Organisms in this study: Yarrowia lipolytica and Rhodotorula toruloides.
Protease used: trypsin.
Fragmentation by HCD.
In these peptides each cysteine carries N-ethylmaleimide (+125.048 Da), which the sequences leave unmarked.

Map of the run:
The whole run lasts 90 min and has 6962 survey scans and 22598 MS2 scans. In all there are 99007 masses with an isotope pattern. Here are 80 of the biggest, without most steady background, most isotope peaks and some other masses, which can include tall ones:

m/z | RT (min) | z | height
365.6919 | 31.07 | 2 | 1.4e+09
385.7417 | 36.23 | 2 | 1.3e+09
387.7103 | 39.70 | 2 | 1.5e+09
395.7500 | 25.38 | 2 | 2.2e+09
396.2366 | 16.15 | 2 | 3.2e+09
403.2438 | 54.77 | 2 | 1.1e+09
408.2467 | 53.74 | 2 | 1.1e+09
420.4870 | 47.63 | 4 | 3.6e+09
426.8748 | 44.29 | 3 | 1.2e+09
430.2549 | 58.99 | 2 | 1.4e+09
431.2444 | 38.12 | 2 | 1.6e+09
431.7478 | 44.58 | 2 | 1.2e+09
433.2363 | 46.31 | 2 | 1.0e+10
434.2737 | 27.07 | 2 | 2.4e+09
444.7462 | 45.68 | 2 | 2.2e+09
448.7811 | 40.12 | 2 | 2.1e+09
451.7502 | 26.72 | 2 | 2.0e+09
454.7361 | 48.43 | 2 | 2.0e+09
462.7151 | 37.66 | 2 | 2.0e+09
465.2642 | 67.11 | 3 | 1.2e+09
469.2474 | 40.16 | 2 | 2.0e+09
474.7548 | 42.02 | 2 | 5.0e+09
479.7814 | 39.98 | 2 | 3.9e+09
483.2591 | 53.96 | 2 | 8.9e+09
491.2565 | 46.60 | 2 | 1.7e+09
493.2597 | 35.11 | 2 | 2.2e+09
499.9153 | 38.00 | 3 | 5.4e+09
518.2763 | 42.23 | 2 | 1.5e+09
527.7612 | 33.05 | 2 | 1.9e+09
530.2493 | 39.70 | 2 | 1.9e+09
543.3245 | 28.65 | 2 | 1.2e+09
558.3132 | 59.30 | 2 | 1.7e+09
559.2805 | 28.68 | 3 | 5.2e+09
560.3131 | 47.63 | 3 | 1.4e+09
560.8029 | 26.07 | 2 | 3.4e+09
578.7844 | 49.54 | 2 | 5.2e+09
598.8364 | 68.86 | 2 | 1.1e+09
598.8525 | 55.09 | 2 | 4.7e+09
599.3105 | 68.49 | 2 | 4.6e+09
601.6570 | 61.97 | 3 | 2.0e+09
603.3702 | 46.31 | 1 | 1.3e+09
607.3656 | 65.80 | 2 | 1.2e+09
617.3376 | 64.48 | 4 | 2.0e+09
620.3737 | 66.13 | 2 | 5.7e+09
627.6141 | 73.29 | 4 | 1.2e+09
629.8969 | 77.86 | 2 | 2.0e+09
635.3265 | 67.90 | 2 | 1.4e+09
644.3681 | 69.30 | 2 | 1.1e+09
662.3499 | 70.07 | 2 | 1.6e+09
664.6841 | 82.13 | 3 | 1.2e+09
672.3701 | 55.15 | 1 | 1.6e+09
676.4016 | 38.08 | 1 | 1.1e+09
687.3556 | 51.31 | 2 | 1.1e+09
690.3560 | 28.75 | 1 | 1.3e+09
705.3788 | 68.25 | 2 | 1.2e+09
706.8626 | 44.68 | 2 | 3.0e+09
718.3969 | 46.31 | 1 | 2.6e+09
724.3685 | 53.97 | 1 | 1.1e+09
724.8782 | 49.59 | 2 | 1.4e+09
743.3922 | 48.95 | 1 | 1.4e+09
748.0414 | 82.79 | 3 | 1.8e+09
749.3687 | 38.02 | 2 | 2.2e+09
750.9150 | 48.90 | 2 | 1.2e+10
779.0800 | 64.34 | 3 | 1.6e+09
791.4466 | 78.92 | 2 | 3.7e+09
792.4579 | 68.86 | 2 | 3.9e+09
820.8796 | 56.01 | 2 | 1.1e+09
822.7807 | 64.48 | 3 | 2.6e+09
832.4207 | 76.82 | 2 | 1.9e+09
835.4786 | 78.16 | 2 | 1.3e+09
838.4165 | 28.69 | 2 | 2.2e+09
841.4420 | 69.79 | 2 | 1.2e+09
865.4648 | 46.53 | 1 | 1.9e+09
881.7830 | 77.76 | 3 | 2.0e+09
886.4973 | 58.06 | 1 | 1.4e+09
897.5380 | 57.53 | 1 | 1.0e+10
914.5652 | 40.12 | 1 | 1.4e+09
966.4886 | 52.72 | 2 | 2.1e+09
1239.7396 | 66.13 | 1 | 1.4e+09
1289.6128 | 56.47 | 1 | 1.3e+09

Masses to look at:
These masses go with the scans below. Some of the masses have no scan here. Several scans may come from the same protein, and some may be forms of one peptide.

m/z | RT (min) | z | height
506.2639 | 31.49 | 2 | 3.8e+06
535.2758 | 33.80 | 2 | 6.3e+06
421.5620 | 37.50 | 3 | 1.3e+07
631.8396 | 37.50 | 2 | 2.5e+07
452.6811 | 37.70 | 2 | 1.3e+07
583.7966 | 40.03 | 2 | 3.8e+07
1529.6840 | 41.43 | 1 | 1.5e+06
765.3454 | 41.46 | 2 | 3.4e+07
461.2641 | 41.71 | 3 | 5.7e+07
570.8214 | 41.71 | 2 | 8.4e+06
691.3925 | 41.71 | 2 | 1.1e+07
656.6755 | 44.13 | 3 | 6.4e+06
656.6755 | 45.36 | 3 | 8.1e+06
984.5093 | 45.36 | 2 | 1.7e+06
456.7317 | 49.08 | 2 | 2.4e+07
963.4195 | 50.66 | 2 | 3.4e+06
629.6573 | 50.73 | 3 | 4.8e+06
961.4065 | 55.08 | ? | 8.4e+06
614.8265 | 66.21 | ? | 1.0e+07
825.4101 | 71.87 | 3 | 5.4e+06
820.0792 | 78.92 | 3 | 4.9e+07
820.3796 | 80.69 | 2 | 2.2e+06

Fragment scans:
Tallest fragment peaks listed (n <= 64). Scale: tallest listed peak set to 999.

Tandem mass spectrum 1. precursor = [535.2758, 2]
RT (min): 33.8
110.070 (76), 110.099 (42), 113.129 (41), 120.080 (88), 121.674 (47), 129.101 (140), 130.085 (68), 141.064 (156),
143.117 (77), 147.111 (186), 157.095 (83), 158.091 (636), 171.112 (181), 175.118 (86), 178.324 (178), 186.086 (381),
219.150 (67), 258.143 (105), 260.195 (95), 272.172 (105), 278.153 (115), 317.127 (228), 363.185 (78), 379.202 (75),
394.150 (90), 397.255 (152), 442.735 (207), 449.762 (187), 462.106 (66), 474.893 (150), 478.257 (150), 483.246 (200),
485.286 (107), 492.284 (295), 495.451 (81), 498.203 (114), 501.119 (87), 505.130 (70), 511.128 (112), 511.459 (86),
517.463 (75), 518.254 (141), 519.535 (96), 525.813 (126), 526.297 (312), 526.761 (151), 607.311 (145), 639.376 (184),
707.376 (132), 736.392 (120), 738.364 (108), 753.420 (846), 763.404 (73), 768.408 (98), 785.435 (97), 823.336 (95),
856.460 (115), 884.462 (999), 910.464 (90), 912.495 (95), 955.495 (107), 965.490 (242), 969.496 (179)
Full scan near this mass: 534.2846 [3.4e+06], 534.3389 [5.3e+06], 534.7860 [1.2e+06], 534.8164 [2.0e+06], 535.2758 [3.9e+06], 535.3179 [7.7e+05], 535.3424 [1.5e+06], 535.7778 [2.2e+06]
Interpretation: NAMNLEHLK
Estimated probability: 99%
Protein: K Homology domain-containing protein (FGENESH: predicted gene_6.283, A0A0K3CG51)
What each peak is:
Imm-H: 110.070
y1-H2O: 129.101
y1-NH3: 130.085
y1: 147.111
a2: 158.091
b2: 186.086
y2: 260.195
b3: 317.127
y3: 397.255
y7++: 442.735
y8++: 478.257
y4: 526.297
p-NH3++: 526.761
y5: 639.376
y6-NH3: 736.392
y6: 753.420
y7: 884.462
y8: 955.495

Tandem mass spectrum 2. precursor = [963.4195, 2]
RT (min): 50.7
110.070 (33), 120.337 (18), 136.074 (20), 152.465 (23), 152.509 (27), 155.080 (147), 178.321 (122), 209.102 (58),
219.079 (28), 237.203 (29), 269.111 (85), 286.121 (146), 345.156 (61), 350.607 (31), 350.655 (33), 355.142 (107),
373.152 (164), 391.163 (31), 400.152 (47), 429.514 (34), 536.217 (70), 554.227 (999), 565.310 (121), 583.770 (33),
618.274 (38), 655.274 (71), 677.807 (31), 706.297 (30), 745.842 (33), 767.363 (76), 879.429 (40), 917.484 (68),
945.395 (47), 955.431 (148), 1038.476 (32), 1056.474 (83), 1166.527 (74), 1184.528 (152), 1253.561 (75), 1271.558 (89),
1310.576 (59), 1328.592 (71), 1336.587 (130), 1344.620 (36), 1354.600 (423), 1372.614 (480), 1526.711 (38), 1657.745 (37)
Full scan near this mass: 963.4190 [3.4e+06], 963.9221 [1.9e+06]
Interpretation: HATVGVSDGMTQSTPGMSY
Estimated probability: 99%
Protein: dihydroxy-acid dehydratase (AAT19DRAFT_14626, A0A2T0A8E1)
What each peak is:
Imm-H: 110.070
Imm-Y: 136.074
PG internal: 155.080
b2: 209.102
MS internal: 219.079
y2: 269.111
PGM internal: 286.121
PGMS internal: 373.152
y3: 400.152
y5-H2O: 536.217
y5: 554.227
b6: 565.310
b12-H2O++: 583.770
y6: 655.274
b14-H2O++: 677.807
b8: 767.363
b10: 955.431
b11-H2O: 1038.476
b11: 1056.474
b12-H2O: 1166.527
b12: 1184.528
b13-H2O: 1253.561
b13: 1271.558
a14: 1344.620
b14-H2O: 1354.600
b14: 1372.614
b16: 1526.711
b17: 1657.745

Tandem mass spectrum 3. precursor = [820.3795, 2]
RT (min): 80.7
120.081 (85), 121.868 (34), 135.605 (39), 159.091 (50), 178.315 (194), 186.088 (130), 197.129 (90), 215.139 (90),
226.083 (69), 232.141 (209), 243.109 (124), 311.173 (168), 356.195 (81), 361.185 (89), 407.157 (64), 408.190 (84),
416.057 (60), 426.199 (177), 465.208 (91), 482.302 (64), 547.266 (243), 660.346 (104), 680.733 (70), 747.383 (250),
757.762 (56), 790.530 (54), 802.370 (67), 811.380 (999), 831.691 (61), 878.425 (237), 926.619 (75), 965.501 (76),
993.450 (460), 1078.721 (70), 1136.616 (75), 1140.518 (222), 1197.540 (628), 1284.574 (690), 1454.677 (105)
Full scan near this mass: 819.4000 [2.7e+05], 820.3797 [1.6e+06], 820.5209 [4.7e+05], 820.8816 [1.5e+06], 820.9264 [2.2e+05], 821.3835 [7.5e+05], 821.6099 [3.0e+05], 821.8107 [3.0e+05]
Interpretation: QGGLSGFDMSLWEGR
Estimated probability: 99%
Protein: Mediator of RNA polymerase II transcription subunit 19 (Rt10032_c13g5135, A0A511KL66)
What each peak is:
Imm-F: 120.081
Imm-W: 159.091
b2: 186.088
b3-NH3: 226.083
y2: 232.141
b3: 243.109
b4: 356.195
y3: 361.185
SGFD internal: 407.157
b5-NH3: 426.199
y4: 547.266
y5: 660.346
y6: 747.383
p-H2O++: 811.380
y7: 878.425
y8: 993.450
y9: 1140.518
y10: 1197.540
y11: 1284.574
y13: 1454.677

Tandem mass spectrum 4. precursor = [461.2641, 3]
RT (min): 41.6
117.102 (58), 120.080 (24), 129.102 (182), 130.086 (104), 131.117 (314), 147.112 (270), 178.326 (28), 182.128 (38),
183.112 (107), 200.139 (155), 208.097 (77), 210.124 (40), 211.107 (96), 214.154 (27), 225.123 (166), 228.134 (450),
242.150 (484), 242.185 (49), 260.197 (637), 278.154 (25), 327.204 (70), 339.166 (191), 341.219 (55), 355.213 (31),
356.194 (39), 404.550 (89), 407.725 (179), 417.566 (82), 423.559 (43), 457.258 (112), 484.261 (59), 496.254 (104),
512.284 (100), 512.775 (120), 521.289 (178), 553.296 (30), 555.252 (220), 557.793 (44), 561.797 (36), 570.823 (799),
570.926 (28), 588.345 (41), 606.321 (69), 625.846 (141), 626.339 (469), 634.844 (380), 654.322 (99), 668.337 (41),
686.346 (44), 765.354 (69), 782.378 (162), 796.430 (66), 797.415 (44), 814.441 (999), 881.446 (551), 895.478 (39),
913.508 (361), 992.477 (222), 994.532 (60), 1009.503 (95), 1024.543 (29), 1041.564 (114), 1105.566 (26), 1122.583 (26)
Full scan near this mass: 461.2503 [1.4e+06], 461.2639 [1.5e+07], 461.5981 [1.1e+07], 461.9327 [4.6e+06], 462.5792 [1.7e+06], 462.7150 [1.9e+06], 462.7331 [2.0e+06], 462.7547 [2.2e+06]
Interpretation: LQVQVPERGDIK
Estimated probability: 99%
Protein: ATP phosphoribosyltransferase (AAT19DRAFT_9888, A0A2T0A1B0)
What each peak is:
y1-H2O: 129.102
y1-NH3: 130.086
y1: 147.112
QV-CO internal: 200.139
a2: 214.154
b2-NH3: 225.123
QV internal: 228.134
b2: 242.150
y2-H2O: 242.185
y2: 260.197
VQV internal: 327.204
b3: 341.219
QVQ internal: 356.194
y7++: 407.725
y8++: 457.258
y9-H2O++: 512.284
y9-NH3++: 512.775
y9++: 521.289
PERGD internal: 555.252
b10++: 561.797
y10++: 570.823
y5: 588.345
y11-H2O++: 625.846
y11-NH3++: 626.339
y11++: 634.844
PERGDI internal: 668.337
y7-H2O: 796.430
y7-NH3: 797.415
y7: 814.441
y8: 913.508
y9-NH3: 1024.543
y9: 1041.564
b10-NH3: 1105.566
b10: 1122.583

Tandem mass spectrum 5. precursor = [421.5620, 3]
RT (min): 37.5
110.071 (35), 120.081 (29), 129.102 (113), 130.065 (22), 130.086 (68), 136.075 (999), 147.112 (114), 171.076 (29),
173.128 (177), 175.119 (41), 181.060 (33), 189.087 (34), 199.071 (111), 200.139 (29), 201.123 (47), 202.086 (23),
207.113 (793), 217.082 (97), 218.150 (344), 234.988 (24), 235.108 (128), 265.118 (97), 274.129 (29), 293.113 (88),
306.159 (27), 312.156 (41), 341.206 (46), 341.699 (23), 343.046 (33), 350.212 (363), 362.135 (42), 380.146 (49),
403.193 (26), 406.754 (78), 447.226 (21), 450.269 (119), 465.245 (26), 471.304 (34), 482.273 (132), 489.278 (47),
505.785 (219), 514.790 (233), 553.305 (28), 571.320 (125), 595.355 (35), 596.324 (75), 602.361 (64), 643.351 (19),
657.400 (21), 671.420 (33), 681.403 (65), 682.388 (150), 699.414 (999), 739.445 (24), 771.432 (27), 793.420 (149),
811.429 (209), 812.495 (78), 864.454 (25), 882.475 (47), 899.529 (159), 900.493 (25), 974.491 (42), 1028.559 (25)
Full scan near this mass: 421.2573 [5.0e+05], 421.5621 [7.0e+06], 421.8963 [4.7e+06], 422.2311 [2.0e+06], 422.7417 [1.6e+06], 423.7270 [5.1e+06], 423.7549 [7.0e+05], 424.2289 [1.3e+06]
Interpretation: AYESLPLRDAK
Estimated probability: 99%
Protein: Proteasome 26S subunit (FGENESH: predicted gene_5.108, A0A0K3CDM6)
What each peak is:
y1-H2O: 129.102
y1-NH3: 130.086
Imm-Y: 136.075
y1: 147.112
ES-CO internal: 189.087
ES-H2O internal: 199.071
y2-H2O: 200.139
y2-NH3: 201.123
a2: 207.113
ES internal: 217.082
y2: 218.150
b2: 235.108
YE-CO internal: 265.118
YE internal: 293.113
y6-H2O++: 341.206
y6-NH3++: 341.699
y6++: 350.212
YES-H2O internal: 362.135
YES internal: 380.146
y7++: 406.754
y8++: 450.269
PLRD internal: 482.273
y4: 489.278
y9-H2O++: 505.785
y9++: 514.790
PLRDA internal: 553.305
y10++: 596.324
y5: 602.361
y6-H2O: 681.403
y6-NH3: 682.388
y6: 699.414
y7: 812.495
y8: 899.529

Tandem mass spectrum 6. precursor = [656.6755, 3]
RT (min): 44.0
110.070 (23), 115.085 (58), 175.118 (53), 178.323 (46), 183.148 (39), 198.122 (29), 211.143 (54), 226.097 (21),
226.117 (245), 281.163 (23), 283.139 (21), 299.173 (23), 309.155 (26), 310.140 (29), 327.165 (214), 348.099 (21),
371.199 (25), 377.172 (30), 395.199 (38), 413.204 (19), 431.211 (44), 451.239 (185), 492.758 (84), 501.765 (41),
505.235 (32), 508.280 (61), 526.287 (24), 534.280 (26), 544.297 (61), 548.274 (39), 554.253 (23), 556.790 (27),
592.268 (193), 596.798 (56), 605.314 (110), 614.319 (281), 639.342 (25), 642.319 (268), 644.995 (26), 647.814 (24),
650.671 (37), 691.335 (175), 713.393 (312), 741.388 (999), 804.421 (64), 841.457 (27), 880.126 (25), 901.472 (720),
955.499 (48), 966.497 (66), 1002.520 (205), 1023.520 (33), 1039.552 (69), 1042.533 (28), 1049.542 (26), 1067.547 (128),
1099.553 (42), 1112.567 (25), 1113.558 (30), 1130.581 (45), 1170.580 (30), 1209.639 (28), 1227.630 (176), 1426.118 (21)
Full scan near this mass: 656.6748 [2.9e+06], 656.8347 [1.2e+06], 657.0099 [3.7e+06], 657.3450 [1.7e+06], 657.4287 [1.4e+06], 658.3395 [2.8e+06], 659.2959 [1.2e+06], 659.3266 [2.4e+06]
Interpretation: TRDTPAVPQTPLVSQSDR
Estimated probability: 99%
Protein: Uncharacterized protein (FGENESH: predicted gene_14.248, A0A0K3CQ82)
What each peak is:
y1: 175.118
PL-CO internal: 183.148
PQ-CO internal: 198.122
PL internal: 211.143
PQ internal: 226.117
PQT-H2O internal: 309.155
PQT internal: 327.165
b7++: 371.199
y8++: 451.239
y9-H2O++: 492.758
y9++: 501.765
y4: 505.235
b10++: 534.280
b5-NH3: 554.253
y10-H2O++: 556.790
y5: 592.268
y11-H2O++: 605.314
y11++: 614.319
b12++: 639.342
b6: 642.319
p-H2O+++: 650.671
y6: 691.335
a7: 713.393
b7: 741.388
y7: 804.421
y8: 901.472
b9: 966.497
y9: 1002.520
a10: 1039.552
b10-H2O: 1049.542
b10: 1067.547
y10-H2O: 1112.567
y10-NH3: 1113.558
y10: 1130.581
y11: 1227.630

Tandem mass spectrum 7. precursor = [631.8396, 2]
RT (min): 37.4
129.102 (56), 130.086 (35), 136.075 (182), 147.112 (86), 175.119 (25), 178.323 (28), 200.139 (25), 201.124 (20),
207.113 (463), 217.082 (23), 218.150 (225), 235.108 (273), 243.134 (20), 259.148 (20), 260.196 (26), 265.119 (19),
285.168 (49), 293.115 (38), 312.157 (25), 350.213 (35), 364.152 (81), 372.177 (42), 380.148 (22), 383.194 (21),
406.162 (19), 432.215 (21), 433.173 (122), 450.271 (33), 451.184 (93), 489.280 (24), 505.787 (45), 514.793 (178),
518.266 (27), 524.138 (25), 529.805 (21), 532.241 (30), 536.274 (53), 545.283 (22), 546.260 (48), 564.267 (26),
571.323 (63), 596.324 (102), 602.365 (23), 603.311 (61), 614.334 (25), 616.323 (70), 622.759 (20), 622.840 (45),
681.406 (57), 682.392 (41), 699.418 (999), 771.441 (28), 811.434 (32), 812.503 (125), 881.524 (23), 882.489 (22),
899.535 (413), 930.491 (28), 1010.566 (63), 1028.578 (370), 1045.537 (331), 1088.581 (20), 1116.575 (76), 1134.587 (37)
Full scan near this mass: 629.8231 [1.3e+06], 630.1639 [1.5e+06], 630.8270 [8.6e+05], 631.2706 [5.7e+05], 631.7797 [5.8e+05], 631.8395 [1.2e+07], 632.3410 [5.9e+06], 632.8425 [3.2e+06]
The same neutral mass as scan 5, in a different charge state and at about the same time. Recurring here: that scan's y5, y6, y6++, y7, y8, y8++, y9++ and y10++.
Interpretation: AYESLPLRDAK
Estimated probability: 99%
Protein: Proteasome 26S subunit (FGENESH: predicted gene_5.108, A0A0K3CDM6)
What each peak is:
y1-H2O: 129.102
y1-NH3: 130.086
Imm-Y: 136.075
y1: 147.112
y2-H2O: 200.139
y2-NH3: 201.124
a2: 207.113
ES internal: 217.082
y2: 218.150
b2: 235.108
YE-CO internal: 265.119
YE internal: 293.115
y6++: 350.213
b3: 364.152
YES internal: 380.148
b4-H2O: 433.173
y8++: 450.271
b4: 451.184
y4: 489.280
y9-H2O++: 505.787
y9++: 514.793
a5: 536.274
b5-H2O: 546.260
b5: 564.267
y10++: 596.324
y5: 602.365
p-H2O++: 622.840
y6-H2O: 681.406
y6-NH3: 682.392
y6: 699.418
y7: 812.503
y8-H2O: 881.524
y8: 899.535
y9-H2O: 1010.566
y9: 1028.578
b9: 1045.537
a10: 1088.581
b10: 1116.575

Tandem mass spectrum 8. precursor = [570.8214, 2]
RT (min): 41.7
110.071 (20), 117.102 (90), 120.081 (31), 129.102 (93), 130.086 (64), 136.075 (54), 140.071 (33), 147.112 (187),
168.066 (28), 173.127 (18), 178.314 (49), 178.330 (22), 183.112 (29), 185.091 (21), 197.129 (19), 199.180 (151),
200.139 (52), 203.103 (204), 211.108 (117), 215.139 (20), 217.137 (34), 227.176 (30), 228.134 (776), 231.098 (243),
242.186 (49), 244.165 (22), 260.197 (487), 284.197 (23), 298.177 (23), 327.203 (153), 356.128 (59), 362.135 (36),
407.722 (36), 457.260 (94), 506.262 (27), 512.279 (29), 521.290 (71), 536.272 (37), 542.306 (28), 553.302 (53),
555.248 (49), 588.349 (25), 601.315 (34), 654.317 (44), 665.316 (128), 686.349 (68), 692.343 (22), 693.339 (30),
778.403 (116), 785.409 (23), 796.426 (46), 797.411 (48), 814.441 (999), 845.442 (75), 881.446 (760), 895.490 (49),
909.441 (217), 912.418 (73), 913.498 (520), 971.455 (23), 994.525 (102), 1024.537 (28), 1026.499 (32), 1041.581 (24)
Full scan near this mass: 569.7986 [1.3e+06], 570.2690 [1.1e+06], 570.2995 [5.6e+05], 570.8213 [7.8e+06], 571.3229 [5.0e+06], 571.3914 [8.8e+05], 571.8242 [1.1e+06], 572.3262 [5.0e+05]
Against scan 4, the neutral mass is about 241.14 Da lighter. The two peak together, so the shorter may have broken off the longer in the ion source. Recurring here: that scan's y2, y5, y7, y7++, y8, y8++, y9 and y9++. Moved by the same mass: that scan's b10 to 881.446 (b8 here).
Interpretation: VQVPERGDIK
Estimated probability: 99%
Protein: ATP phosphoribosyltransferase (AAT19DRAFT_9888, A0A2T0A1B0)
What each peak is:
y1-H2O: 129.102
y1-NH3: 130.086
y1: 147.112
VP internal: 197.129
a2: 200.139
b2-NH3: 211.108
b2: 228.134
y2-H2O: 242.186
y2: 260.197
b3: 327.203
y7++: 407.722
y8++: 457.260
y9-H2O++: 512.279
y9++: 521.290
b5-NH3: 536.272
b5: 553.302
y5: 588.349
y7-H2O: 796.426
y7-NH3: 797.411
y7: 814.441
b8: 881.446
y8-H2O: 895.490
y8: 913.498
b9: 994.525
y9-NH3: 1024.537
y9: 1041.581

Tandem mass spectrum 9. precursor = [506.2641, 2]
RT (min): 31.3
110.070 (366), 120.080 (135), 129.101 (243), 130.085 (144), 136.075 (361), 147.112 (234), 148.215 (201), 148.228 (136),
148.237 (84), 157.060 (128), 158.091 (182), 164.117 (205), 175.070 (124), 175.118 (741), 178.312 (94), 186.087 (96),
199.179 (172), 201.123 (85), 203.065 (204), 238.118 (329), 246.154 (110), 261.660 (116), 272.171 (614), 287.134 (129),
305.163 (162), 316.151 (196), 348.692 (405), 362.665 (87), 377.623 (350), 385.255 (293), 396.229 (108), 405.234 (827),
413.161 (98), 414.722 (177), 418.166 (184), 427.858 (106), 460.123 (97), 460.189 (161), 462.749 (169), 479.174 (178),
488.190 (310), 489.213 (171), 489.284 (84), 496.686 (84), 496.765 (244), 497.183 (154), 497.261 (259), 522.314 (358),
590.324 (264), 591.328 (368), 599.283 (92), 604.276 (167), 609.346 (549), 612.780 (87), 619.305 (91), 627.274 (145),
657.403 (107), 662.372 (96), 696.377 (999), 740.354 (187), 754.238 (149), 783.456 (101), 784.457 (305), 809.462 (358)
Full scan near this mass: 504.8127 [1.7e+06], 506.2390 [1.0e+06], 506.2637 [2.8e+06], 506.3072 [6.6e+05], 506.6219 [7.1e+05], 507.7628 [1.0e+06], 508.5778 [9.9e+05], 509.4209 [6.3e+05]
Interpretation: SDLSSHLPR
Estimated probability: 99%
Protein: Proteasome 26S subunit (FGENESH: predicted gene_5.108, A0A0K3CDM6)
What each peak is:
Imm-H: 110.070
y1-NH3: 158.091
a2: 175.070
y1: 175.118
LS internal: 201.123
b2: 203.065
y4++: 261.660
y2: 272.171
b3: 316.151
y6++: 348.692
y3: 385.255
y7-H2O++: 396.229
y7++: 405.234
y8++: 462.749
p-H2O++: 497.261
y4: 522.314
y5: 609.346
b6: 627.274
y6: 696.377
b7: 740.354
y7: 809.462

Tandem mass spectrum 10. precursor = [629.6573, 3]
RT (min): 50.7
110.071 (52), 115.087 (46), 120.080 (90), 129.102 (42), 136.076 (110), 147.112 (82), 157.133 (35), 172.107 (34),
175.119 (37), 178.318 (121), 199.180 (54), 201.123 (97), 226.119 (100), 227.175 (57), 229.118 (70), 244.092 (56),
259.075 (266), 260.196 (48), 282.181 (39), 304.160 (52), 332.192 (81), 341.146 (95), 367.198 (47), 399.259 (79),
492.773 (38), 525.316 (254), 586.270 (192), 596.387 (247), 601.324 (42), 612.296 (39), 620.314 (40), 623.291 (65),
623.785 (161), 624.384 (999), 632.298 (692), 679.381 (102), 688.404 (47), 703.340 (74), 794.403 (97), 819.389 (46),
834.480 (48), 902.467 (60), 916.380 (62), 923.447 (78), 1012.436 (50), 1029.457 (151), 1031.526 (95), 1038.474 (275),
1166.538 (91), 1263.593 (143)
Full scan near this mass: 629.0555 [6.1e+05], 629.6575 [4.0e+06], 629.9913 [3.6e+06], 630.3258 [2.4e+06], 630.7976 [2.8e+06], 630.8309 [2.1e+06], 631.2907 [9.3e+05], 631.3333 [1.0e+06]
Interpretation: RPSIAVPQDEDFTVGQK
Estimated probability: 99%
Protein: Uncharacterized protein (FGENESH: predicted gene_14.248, A0A0K3CQ82)
What each peak is:
Imm-F: 120.080
y1-H2O: 129.102
y1: 147.112
SI internal: 201.123
PQ internal: 226.119
QD internal: 244.092
y3: 332.192
PQD internal: 341.146
b5: 525.316
a6: 596.387
y11-H2O++: 623.291
y11-NH3++: 623.785
b6: 624.384
y11++: 632.298
y6: 679.381
y7: 794.403
y8: 923.447
y9: 1038.474
y10: 1166.538
y11: 1263.593

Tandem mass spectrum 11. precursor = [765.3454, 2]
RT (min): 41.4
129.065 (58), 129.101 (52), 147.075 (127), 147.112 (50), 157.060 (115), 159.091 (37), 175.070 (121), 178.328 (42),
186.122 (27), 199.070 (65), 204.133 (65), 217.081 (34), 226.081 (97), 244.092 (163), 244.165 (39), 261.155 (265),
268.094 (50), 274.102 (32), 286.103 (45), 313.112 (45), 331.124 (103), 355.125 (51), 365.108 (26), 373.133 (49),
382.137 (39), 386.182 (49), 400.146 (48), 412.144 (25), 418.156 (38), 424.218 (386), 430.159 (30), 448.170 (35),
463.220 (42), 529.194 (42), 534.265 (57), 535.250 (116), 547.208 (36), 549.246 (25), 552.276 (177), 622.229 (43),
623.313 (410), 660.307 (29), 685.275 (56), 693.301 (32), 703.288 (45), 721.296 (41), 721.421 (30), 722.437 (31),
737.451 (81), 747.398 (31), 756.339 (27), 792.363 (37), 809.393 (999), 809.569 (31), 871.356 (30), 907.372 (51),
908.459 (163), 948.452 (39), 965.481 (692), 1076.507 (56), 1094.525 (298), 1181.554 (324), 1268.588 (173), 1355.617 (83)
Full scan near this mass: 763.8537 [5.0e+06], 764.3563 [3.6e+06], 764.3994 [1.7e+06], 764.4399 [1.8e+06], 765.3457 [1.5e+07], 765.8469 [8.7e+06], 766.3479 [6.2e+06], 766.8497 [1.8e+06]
Interpretation: SSSSSEGVWAQYGGK
Estimated probability: 99%
Protein: SCP2 domain-containing protein (AAT19DRAFT_11237, A0A2S9ZXK4)
What each peak is:
y1-H2O: 129.101
a2: 147.075
y1: 147.112
b2-H2O: 157.060
Imm-W: 159.091
b2: 175.070
y2-H2O: 186.122
SE-H2O internal: 199.070
y2: 204.133
SE internal: 217.081
b3-H2O: 244.092
y3: 261.155
SEG internal: 274.102
b4-H2O: 331.124
WAQ internal: 386.182
b5-H2O: 418.156
y4: 424.218
y5-NH3: 535.250
WAQY internal: 549.246
y5: 552.276
b7: 622.229
y6: 623.313
a8: 693.301
b8-H2O: 703.288
b8: 721.296
p-H2O++: 756.339
y7-NH3: 792.363
y7: 809.393
b9: 907.372
y8: 908.459
y9-NH3: 948.452
y9: 965.481
y10-H2O: 1076.507
y10: 1094.525
y11: 1181.554
y12: 1268.588
y13: 1355.617

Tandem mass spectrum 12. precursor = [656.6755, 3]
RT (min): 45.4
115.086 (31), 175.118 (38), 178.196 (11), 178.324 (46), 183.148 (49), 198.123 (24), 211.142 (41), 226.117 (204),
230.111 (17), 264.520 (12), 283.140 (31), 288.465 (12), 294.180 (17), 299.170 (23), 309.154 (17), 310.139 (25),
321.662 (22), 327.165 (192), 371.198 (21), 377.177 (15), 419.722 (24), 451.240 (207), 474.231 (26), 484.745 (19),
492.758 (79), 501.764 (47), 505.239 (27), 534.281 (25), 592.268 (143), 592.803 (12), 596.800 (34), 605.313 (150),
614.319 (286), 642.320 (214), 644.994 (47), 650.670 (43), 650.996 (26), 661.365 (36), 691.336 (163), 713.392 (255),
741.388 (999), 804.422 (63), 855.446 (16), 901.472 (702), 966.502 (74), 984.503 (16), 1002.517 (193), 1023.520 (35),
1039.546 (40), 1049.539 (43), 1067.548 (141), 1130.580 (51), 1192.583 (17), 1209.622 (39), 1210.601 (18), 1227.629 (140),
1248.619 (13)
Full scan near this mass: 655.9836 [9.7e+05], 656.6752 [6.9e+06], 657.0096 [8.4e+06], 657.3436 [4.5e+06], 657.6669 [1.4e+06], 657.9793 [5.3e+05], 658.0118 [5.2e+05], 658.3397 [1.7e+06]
Same precursor as scan 6. Shared peaks include scan 6's y7, y8, y8++, y9, y9++, y10, y11 and y11++.
Interpretation: TRDTPAVPQTPLVSQSDR
Estimated probability: 99%
Protein: Uncharacterized protein (FGENESH: predicted gene_14.248, A0A0K3CQ82)
What each peak is:
y1: 175.118
PL-CO internal: 183.148
PQ-CO internal: 198.123
PL internal: 211.142
PQ internal: 226.117
QT internal: 230.111
PQT-H2O internal: 309.154
b6++: 321.662
PQT internal: 327.165
b7++: 371.198
y3: 377.177
b8++: 419.722
y8++: 451.240
b4: 474.231
y9-H2O++: 492.758
y9++: 501.764
y4: 505.239
b10++: 534.281
y5: 592.268
y11-H2O++: 605.313
y11++: 614.319
b6: 642.320
p-H2O+++: 650.670
p-NH3+++: 650.996
y6: 691.336
a7: 713.392
b7: 741.388
y7: 804.422
y8: 901.472
b9: 966.502
y9-H2O: 984.503
y9: 1002.517
a10: 1039.546
b10-H2O: 1049.539
b10: 1067.548
y10: 1130.580
y11-H2O: 1209.622
y11-NH3: 1210.601
y11: 1227.629

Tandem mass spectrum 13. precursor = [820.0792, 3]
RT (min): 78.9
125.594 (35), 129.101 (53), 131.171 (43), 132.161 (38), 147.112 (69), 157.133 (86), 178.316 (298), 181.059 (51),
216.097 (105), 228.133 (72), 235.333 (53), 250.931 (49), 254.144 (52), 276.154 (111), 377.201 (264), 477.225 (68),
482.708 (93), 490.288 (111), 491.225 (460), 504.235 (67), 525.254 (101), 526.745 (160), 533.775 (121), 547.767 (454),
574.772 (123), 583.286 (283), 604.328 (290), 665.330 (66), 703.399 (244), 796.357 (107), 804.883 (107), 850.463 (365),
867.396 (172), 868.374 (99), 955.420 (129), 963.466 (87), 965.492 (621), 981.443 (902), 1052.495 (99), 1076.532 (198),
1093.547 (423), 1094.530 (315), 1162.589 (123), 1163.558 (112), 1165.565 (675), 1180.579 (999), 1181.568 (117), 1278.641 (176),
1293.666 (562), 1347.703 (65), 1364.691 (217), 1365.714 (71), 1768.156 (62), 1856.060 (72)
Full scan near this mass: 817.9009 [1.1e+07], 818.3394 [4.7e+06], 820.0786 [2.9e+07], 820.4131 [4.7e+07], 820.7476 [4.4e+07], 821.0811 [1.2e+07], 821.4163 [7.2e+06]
Interpretation: LPHSTEMANLALSQDFVNLTEK
Estimated probability: 99%
Protein: K Homology domain-containing protein (FGENESH: predicted gene_6.283, A0A0K3CG51)
What each peak is:
y1-H2O: 129.101
y1: 147.112
SQ internal: 216.097
NL internal: 228.133
y2: 276.154
y3: 377.201
b9-NH3++: 482.708
y4: 490.288
b9++: 491.225
b10++: 547.767
b11-NH3++: 574.772
b11++: 583.286
y5: 604.328
b6: 665.330
y6: 703.399
b7: 796.357
b15++: 804.883
y7: 850.463
b8: 867.396
y8: 965.492
b9: 981.443
y9: 1093.547
b10: 1094.530
y10-NH3: 1163.558
b11: 1165.565
y10: 1180.579
b12: 1278.641
y11: 1293.666
y12: 1364.691

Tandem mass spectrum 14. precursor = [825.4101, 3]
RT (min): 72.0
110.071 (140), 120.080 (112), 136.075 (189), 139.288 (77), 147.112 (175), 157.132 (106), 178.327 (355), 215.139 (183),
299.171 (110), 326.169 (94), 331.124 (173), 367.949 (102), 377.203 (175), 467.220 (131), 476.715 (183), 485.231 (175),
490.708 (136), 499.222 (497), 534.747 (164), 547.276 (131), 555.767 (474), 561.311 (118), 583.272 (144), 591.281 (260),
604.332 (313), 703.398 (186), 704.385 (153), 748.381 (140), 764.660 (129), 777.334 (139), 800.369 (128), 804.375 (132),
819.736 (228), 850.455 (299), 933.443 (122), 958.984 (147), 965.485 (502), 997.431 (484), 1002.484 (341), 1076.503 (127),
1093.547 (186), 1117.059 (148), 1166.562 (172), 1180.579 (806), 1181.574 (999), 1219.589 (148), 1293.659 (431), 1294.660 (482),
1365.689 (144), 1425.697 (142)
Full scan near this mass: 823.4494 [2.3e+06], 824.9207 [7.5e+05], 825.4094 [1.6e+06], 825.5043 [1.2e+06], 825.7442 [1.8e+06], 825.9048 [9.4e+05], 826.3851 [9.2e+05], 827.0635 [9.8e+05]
Relative to scan 13, this peptide measures about 15.99 Da heavier. Recurring here: that scan's y3, y5, y6, y7, y8, y9, y10 and y11. Moved by the same mass, divided by the ion's charge: scan 13's b9 to 997.431, b9++ to 499.222, b10++ to 555.767, b11 to 1181.574, b11++ to 591.281.
Interpretation: LPHSTEM(+15.99)ANLALSQDFVNLTEK
Estimated probability: 99%
Protein: K Homology domain-containing protein (FGENESH: predicted gene_6.283, A0A0K3CG51)
What each peak is:
Imm-H: 110.071
Imm-F: 120.080
y1: 147.112
LT internal: 215.139
ANL internal: 299.171
SQD internal: 331.124
y3: 377.203
b9-NH3++: 490.708
b9++: 499.222
y9++: 547.276
b10++: 555.767
b11++: 591.281
y5: 604.332
y6: 703.398
b15-NH3++: 804.375
p-NH3+++: 819.736
y7: 850.455
b9-CH4SO: 933.443
y8: 965.485
b9: 997.431
y9: 1093.547
y10: 1180.579
b11: 1181.574
y11: 1293.659
b12: 1294.660

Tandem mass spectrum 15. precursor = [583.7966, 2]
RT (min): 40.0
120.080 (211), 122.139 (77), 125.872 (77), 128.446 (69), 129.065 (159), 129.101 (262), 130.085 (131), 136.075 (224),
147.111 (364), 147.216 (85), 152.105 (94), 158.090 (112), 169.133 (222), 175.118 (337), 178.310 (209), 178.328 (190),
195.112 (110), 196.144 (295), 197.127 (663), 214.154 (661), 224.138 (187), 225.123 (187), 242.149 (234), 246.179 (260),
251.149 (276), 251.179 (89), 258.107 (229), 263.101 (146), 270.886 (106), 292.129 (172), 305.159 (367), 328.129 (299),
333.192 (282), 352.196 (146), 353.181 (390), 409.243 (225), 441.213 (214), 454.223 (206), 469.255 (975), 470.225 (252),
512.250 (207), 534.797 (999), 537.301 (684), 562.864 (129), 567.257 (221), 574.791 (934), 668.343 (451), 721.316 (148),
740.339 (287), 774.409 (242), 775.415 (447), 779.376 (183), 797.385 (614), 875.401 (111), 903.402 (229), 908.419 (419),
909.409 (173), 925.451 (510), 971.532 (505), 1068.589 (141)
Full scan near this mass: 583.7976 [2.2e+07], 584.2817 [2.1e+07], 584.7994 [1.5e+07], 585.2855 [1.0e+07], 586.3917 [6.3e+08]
Interpretation: QIQEMGAYVK
Estimated probability: 99%
Protein: Eukaryotic translation initiation factor 2 subunit alpha (Rt10032_c07g3332, A0A511KHB3)
What each peak is:
GA internal: 129.065
y1-H2O: 129.101
y1-NH3: 130.085
Imm-Y: 136.075
y1: 147.111
a2: 214.154
b2-H2O: 224.138
b2-NH3: 225.123
b2: 242.149
y2: 246.179
QE internal: 258.107
GAY internal: 292.129
b3-H2O: 352.196
b3-NH3: 353.181
y3: 409.243
y8-H2O++: 454.223
y5: 537.301
p-H2O++: 574.791
y6: 668.343
b7-H2O: 740.339
y7-H2O: 779.376
y7: 797.385
b8-H2O: 903.402
y8-NH3: 908.419
y8: 925.451

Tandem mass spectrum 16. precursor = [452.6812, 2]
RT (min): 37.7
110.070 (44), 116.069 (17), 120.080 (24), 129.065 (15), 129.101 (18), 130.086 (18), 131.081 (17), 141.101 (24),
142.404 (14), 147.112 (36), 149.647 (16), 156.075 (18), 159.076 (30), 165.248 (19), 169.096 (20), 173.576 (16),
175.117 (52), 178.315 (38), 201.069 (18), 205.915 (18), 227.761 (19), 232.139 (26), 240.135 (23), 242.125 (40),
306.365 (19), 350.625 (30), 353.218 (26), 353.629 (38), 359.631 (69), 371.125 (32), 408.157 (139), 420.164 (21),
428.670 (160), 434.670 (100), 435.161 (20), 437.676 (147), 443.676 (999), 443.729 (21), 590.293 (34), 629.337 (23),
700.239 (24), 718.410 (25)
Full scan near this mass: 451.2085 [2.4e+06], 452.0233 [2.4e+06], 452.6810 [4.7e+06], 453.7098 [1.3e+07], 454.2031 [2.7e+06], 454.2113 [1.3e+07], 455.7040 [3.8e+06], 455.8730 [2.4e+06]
Interpretation: none found

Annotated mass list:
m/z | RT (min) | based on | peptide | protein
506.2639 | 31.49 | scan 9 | SDLSSHLPR | Proteasome 26S subunit (A0A0K3CDM6)
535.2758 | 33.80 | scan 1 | NAMNLEHLK | K Homology domain-containing protein (A0A0K3CG51)
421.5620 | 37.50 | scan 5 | AYESLPLRDAK | Proteasome 26S subunit (A0A0K3CDM6)
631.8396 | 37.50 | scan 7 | AYESLPLRDAK | Proteasome 26S subunit (A0A0K3CDM6)
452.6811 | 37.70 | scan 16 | unassigned | -
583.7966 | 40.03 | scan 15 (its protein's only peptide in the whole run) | QIQEMGAYVK | Eukaryotic translation initiation factor 2 subunit alpha (A0A511KHB3) (rests on one peptide)
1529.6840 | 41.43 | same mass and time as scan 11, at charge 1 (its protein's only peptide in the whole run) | SSSSSEGVWAQYGGK | SCP2 domain-containing protein (A0A2S9ZXK4) (rests on one peptide)
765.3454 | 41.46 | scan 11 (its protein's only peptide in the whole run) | SSSSSEGVWAQYGGK | SCP2 domain-containing protein (A0A2S9ZXK4) (rests on one peptide)
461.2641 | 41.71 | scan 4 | LQVQVPERGDIK | ATP phosphoribosyltransferase (A0A2T0A1B0)
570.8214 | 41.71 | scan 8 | VQVPERGDIK | ATP phosphoribosyltransferase (A0A2T0A1B0)
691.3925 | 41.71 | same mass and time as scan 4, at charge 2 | LQVQVPERGDIK | ATP phosphoribosyltransferase (A0A2T0A1B0)
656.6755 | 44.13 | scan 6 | TRDTPAVPQTPLVSQSDR | Uncharacterized protein (A0A0K3CQ82)
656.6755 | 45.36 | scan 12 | TRDTPAVPQTPLVSQSDR | Uncharacterized protein (A0A0K3CQ82)
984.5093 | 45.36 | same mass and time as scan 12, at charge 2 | TRDTPAVPQTPLVSQSDR | Uncharacterized protein (A0A0K3CQ82)
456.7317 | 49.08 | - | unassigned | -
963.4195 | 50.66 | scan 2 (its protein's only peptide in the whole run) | HATVGVSDGMTQSTPGMSY | dihydroxy-acid dehydratase (A0A2T0A8E1) (rests on one peptide)
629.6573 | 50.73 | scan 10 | RPSIAVPQDEDFTVGQK | Uncharacterized protein (A0A0K3CQ82)
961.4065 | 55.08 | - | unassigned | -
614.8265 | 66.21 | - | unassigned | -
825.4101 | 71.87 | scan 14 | LPHSTEM(+15.99)ANLALSQDFVNLTEK | K Homology domain-containing protein (A0A0K3CG51)
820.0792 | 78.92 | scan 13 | LPHSTEMANLALSQDFVNLTEK | K Homology domain-containing protein (A0A0K3CG51)
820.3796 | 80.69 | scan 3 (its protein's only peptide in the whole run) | QGGLSGFDMSLWEGR | Mediator of RNA polymerase II transcription subunit 19 (A0A511KL66) (rests on one peptide)

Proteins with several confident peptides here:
- Scans 1, 13 and 14: 2 peptides of K Homology domain-containing protein (FGENESH: predicted gene_6.283, A0A0K3CG51). These scans cover residues 674-682 and 770-791 of its 1158 residues.
- Scans 4 and 8: 2 peptides of ATP phosphoribosyltransferase (AAT19DRAFT_9888, A0A2T0A1B0). These scans cover residues 105-116 of its 303 residues.
- Scans 5, 7 and 9: 2 peptides of Proteasome 26S subunit (FGENESH: predicted gene_5.108, A0A0K3CDM6). These scans cover residues 91-99 and 204-214 of its 294 residues.
- Scans 6, 10 and 12: 2 peptides of Uncharacterized protein (FGENESH: predicted gene_14.248, A0A0K3CQ82). These scans cover residues 4-20 and 28-45 of its 607 residues.